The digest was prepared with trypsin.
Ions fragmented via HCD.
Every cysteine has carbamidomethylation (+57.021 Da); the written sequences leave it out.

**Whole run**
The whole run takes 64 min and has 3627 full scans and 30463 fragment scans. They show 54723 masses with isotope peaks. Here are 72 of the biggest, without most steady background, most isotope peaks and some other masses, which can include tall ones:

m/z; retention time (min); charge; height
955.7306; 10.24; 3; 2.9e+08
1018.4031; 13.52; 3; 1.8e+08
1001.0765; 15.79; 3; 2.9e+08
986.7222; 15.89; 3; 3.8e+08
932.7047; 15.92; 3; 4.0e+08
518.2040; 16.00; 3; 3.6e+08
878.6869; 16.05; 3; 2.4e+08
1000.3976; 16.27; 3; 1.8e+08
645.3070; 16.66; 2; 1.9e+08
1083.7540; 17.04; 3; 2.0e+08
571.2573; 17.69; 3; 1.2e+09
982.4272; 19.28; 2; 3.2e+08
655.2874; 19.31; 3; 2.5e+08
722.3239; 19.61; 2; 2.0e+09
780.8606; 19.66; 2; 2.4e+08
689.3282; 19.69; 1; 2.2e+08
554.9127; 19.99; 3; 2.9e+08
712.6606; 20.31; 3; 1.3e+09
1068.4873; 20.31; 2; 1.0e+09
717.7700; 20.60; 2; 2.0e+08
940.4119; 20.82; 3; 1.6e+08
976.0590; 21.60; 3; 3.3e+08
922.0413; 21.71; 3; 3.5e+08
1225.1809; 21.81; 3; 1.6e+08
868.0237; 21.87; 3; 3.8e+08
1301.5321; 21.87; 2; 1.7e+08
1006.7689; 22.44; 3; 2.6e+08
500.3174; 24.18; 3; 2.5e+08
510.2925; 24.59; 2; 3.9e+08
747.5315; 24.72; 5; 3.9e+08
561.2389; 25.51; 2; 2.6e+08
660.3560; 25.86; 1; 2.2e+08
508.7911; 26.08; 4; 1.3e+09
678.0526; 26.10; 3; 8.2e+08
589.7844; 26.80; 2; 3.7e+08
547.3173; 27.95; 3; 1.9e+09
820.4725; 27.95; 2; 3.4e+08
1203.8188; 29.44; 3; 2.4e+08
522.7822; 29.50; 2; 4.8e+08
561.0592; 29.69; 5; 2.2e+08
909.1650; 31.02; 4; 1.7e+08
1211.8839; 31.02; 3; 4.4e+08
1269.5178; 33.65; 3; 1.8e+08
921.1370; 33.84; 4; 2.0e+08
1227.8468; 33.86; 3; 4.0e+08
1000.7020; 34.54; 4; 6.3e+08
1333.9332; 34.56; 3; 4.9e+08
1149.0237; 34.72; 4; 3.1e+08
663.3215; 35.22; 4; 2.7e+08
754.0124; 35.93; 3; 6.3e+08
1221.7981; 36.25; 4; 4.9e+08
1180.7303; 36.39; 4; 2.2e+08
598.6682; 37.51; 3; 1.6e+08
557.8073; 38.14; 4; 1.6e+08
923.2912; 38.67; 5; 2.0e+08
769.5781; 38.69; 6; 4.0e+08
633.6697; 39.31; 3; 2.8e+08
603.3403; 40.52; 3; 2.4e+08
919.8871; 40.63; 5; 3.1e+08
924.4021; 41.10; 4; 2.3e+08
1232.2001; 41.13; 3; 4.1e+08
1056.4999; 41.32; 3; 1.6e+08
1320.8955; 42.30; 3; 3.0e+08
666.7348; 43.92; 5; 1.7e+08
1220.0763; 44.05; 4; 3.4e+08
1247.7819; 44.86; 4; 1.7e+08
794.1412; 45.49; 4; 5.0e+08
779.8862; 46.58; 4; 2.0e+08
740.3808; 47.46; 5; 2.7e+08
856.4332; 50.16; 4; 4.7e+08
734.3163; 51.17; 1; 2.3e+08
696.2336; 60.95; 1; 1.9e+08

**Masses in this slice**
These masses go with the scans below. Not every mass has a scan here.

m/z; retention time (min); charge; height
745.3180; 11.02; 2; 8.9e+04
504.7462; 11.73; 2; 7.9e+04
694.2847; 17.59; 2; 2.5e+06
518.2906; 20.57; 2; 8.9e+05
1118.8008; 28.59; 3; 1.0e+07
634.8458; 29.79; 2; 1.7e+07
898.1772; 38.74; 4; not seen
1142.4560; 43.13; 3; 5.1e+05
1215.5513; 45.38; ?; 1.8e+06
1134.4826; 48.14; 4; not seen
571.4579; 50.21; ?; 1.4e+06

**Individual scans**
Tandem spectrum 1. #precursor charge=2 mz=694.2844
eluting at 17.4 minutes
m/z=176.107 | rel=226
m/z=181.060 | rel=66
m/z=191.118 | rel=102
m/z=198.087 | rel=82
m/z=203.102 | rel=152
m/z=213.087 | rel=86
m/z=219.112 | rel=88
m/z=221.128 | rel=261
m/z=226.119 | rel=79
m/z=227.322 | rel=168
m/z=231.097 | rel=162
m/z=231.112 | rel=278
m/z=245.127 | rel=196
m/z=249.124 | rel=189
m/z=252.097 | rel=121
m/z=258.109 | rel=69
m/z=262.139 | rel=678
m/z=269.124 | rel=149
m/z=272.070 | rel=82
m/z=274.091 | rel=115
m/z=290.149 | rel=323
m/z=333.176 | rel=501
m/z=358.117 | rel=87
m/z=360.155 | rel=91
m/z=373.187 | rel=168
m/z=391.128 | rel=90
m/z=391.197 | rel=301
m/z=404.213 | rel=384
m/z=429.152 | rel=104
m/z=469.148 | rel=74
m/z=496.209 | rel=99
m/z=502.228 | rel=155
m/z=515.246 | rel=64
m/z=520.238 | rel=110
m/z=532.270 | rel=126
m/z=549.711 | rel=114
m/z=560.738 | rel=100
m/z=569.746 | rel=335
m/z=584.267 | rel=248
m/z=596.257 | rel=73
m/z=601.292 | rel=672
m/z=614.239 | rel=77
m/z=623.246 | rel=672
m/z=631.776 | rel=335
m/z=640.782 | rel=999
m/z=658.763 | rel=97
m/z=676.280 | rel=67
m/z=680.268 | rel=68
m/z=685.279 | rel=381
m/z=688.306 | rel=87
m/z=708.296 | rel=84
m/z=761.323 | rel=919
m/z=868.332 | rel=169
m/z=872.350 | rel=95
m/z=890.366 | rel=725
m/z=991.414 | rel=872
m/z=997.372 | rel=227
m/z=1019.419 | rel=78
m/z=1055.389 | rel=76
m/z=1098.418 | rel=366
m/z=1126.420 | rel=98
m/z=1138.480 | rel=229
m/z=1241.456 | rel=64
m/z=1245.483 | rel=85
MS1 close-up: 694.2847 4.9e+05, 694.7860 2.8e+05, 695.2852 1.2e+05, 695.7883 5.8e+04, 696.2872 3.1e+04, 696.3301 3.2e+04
ID: unassigned

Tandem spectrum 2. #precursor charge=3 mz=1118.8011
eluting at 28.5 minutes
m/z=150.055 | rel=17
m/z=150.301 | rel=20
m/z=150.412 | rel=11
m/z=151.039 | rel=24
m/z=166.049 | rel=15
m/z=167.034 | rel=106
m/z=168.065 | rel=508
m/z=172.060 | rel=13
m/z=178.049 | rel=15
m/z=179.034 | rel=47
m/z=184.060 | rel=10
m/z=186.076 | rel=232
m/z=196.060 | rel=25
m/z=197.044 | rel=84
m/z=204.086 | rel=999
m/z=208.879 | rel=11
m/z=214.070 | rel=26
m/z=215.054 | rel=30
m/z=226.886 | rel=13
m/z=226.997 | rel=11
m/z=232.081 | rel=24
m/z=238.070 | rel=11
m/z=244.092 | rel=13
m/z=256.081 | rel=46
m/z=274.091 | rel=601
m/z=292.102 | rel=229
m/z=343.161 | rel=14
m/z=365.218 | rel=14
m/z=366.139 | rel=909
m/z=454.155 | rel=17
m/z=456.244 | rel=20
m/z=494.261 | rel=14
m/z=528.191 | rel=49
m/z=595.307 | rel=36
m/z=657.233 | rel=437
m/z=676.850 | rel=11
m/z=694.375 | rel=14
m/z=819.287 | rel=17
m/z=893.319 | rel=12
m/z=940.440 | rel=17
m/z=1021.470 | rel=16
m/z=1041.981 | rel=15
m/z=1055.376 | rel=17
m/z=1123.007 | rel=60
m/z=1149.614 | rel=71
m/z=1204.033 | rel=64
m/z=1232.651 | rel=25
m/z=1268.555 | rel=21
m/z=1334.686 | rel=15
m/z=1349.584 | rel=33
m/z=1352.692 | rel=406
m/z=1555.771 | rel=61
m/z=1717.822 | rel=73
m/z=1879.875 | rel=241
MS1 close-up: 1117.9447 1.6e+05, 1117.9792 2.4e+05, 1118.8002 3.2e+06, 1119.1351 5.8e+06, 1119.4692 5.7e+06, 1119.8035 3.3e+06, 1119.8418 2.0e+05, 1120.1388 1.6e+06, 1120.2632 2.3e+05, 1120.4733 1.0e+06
ID: none found

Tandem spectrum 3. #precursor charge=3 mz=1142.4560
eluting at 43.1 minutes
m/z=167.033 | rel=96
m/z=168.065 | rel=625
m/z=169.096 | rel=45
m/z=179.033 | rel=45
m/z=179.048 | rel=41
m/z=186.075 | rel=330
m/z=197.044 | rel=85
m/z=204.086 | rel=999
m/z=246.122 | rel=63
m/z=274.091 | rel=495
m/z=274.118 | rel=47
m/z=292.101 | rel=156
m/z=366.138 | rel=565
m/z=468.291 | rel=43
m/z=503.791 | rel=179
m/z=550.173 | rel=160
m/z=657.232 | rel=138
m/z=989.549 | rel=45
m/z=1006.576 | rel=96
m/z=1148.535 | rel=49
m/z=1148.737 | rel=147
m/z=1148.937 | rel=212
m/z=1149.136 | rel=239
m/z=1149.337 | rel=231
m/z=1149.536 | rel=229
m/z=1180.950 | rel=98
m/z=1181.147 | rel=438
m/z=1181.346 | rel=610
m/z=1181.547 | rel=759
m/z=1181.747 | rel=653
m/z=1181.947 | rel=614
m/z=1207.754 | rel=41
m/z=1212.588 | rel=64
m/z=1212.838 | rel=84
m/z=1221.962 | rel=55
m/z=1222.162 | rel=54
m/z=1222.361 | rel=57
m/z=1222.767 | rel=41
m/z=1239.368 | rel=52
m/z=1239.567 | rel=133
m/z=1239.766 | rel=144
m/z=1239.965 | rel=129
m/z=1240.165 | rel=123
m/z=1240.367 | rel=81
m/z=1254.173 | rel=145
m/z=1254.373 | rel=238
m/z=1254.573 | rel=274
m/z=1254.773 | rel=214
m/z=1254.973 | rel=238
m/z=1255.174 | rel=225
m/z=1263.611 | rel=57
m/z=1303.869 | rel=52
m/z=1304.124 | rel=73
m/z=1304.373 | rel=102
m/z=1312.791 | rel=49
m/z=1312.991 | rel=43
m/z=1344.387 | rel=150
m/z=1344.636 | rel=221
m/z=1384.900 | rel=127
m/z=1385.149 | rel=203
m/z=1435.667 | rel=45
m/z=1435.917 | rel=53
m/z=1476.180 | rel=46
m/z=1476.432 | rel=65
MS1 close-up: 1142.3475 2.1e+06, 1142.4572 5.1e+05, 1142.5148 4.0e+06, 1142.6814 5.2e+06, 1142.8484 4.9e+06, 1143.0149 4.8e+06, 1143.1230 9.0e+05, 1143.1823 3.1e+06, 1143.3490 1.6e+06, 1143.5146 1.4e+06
ID: no peptide assigned

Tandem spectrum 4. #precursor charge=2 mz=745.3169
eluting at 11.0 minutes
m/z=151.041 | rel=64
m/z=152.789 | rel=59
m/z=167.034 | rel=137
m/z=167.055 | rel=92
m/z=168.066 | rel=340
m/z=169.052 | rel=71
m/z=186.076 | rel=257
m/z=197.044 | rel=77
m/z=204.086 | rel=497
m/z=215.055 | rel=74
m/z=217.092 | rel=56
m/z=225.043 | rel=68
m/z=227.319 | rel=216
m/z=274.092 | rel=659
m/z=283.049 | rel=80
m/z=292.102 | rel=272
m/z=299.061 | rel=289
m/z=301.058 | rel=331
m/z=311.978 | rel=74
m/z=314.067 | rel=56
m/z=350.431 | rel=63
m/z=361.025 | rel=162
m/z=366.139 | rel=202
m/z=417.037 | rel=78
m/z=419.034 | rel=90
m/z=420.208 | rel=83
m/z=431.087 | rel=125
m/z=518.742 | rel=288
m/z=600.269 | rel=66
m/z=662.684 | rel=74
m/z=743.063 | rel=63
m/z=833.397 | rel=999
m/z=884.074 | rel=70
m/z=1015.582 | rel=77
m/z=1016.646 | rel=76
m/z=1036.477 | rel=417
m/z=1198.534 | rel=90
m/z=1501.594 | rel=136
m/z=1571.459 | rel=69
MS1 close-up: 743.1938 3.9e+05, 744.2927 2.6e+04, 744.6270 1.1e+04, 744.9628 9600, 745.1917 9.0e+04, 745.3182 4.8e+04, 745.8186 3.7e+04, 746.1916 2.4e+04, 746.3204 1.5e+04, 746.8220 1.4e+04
ID: M[+15.9949]GSNNQCSSVHPR - uncertain
Fragment ions: 1198.534 (y(10)), 292.102 (b(3))

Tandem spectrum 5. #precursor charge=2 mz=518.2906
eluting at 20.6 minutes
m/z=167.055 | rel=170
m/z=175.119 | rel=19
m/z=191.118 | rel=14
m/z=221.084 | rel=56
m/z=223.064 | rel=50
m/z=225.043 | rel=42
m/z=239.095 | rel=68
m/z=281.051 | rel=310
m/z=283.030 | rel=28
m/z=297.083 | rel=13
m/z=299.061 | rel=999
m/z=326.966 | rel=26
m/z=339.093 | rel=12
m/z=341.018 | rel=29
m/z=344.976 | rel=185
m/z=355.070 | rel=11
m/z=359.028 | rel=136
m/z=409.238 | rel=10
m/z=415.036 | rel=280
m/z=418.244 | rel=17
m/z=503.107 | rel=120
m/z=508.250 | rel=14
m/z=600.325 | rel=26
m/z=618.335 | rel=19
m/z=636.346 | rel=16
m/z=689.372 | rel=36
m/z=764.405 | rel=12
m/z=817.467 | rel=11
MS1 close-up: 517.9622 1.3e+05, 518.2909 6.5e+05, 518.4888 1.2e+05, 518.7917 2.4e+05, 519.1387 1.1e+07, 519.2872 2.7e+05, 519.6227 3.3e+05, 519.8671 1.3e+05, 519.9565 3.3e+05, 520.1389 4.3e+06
ID: AFKLQSWR - probable
Fragment ions: 175.119 (y(1)), 689.372 (y(5)), 817.467 (y(6)), 409.238 (y(6)²⁺), 191.118 (a(2))

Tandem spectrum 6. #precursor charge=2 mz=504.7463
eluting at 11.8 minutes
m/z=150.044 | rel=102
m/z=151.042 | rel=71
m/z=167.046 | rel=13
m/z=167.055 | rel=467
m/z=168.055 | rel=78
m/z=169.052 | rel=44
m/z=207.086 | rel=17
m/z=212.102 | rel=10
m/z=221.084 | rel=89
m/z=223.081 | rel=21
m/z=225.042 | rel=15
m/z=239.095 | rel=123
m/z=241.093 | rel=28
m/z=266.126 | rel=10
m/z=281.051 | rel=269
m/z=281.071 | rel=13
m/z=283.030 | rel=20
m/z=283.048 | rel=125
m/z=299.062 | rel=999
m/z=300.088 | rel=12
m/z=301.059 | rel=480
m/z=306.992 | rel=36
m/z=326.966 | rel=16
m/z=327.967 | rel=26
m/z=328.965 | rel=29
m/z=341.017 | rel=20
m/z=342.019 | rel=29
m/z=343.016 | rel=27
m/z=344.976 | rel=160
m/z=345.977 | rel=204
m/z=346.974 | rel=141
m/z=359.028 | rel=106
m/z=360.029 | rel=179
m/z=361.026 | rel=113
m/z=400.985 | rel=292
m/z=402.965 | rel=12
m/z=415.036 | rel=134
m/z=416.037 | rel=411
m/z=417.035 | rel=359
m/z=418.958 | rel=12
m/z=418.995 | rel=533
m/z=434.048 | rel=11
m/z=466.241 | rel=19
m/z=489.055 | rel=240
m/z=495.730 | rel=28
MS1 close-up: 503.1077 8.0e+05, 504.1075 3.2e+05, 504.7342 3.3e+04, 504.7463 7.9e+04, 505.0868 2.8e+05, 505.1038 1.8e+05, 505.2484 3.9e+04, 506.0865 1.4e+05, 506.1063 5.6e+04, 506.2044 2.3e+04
ID: M[+15.9949]KQPATM[+15.9949]K[+42.0106] - outside chance; alternatively [+42.0106]-M[+15.9949]KQPATM[+15.9949]K - outside chance
The doubt is over which residue is modified.
Fragment ions for the first candidate: -

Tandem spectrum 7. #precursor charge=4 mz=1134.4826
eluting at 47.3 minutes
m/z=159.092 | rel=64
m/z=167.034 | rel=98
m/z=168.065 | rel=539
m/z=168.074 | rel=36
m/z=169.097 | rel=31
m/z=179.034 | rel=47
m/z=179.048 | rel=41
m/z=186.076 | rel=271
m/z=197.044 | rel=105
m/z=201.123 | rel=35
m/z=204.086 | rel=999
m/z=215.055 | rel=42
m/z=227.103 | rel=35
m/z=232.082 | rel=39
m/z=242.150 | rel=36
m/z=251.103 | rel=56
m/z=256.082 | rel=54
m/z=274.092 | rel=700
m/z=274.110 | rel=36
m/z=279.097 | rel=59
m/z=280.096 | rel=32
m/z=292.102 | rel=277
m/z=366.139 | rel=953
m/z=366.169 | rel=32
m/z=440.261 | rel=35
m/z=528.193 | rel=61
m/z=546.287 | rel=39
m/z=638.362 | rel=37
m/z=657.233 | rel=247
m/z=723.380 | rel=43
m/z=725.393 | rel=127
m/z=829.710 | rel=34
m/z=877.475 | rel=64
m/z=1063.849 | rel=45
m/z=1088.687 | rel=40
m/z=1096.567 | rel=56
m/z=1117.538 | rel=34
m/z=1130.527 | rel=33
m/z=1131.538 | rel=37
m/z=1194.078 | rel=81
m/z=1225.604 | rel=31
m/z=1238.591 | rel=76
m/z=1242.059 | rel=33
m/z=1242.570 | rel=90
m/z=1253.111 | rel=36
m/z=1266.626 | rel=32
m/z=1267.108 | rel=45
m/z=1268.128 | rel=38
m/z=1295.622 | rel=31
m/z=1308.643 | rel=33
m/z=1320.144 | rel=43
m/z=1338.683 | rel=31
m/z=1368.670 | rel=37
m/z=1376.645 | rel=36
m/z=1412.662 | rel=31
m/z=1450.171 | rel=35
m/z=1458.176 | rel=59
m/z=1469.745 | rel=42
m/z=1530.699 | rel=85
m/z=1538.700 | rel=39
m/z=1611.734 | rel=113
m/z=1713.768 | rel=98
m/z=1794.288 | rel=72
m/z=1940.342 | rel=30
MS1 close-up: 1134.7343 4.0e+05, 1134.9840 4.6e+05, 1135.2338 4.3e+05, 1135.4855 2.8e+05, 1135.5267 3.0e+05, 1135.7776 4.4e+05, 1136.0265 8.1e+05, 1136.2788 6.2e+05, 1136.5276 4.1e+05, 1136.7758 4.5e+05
ID: no confident match

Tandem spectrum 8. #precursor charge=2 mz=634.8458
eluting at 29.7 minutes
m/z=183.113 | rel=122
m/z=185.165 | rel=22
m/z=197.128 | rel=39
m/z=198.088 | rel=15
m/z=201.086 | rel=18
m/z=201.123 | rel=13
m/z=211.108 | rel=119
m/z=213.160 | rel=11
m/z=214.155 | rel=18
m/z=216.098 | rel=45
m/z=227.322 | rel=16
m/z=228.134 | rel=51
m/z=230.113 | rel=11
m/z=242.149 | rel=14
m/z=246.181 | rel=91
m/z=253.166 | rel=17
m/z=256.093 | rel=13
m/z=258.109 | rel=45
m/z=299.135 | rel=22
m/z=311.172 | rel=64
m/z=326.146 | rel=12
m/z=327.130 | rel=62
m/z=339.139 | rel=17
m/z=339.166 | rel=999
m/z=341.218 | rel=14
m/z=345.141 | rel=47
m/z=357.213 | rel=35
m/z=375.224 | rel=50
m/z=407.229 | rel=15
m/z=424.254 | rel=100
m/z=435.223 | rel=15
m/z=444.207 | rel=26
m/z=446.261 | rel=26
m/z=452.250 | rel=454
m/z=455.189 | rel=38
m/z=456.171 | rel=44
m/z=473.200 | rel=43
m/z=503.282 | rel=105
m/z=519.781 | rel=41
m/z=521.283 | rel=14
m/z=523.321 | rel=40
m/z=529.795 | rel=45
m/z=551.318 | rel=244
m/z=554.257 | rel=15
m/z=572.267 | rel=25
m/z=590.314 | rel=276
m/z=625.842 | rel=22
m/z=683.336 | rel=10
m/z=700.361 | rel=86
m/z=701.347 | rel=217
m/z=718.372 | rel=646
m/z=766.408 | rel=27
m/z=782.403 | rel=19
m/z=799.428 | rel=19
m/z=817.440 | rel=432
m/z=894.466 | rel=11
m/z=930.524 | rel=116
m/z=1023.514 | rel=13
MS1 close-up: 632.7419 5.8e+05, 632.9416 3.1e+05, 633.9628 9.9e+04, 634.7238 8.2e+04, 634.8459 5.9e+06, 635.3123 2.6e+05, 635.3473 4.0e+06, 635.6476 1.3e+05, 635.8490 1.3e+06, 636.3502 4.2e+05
ID: QLLDAPAGQEVK - uncertain
Fragment ions: 246.181 (y(2)), 375.224 (y(3)), 503.282 (y(4)), 799.428 (y(8)), 242.149 (b(2)), 766.408 (b(8)), 894.466 (b(9)), 1023.514 (b(10)), 357.213 (y(3)-H2O), 782.403 (y(8)-NH3), 452.250 (b(4)-H2O), 214.155 (a(2)), 625.842 (parent-H2O²⁺)

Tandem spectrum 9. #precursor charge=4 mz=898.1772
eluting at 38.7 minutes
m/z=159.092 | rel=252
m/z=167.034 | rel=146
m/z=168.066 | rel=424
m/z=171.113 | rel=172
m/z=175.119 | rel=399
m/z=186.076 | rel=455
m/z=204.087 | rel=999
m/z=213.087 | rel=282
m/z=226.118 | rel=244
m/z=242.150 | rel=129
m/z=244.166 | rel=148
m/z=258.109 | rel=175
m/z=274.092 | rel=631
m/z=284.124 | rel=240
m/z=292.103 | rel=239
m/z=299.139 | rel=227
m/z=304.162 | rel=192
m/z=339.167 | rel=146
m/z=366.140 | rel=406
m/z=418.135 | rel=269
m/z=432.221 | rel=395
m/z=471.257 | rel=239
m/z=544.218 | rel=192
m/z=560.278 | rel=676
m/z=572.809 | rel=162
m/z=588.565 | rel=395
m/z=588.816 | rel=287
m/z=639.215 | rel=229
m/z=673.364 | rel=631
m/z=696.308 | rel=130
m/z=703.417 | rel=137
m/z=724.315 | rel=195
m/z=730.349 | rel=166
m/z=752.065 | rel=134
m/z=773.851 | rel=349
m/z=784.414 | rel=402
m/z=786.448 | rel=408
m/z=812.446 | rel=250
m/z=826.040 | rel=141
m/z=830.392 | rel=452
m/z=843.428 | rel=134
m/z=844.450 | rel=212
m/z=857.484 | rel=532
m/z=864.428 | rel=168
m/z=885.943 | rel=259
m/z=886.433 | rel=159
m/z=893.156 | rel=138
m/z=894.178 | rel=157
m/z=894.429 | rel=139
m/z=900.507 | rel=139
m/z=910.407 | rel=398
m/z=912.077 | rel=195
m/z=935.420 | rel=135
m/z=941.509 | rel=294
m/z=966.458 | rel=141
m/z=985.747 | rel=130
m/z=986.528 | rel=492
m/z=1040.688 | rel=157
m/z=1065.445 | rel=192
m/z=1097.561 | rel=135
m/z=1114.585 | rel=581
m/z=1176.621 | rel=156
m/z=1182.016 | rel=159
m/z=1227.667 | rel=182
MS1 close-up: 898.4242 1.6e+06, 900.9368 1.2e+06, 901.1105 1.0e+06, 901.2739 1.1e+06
ID: unassigned

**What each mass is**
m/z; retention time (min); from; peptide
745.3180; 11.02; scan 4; M[+15.9949]GSNNQCSSVHPR (uncertain)
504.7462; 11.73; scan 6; M[+15.9949]KQPATM[+15.9949]K[+42.0106] (only a guess)
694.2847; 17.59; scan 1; unknown
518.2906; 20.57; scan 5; AFKLQSWR
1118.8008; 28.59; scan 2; unknown
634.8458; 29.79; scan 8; QLLDAPAGQEVK (uncertain)
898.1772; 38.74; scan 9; unknown
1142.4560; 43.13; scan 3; unknown
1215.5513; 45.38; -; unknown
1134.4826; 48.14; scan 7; unknown
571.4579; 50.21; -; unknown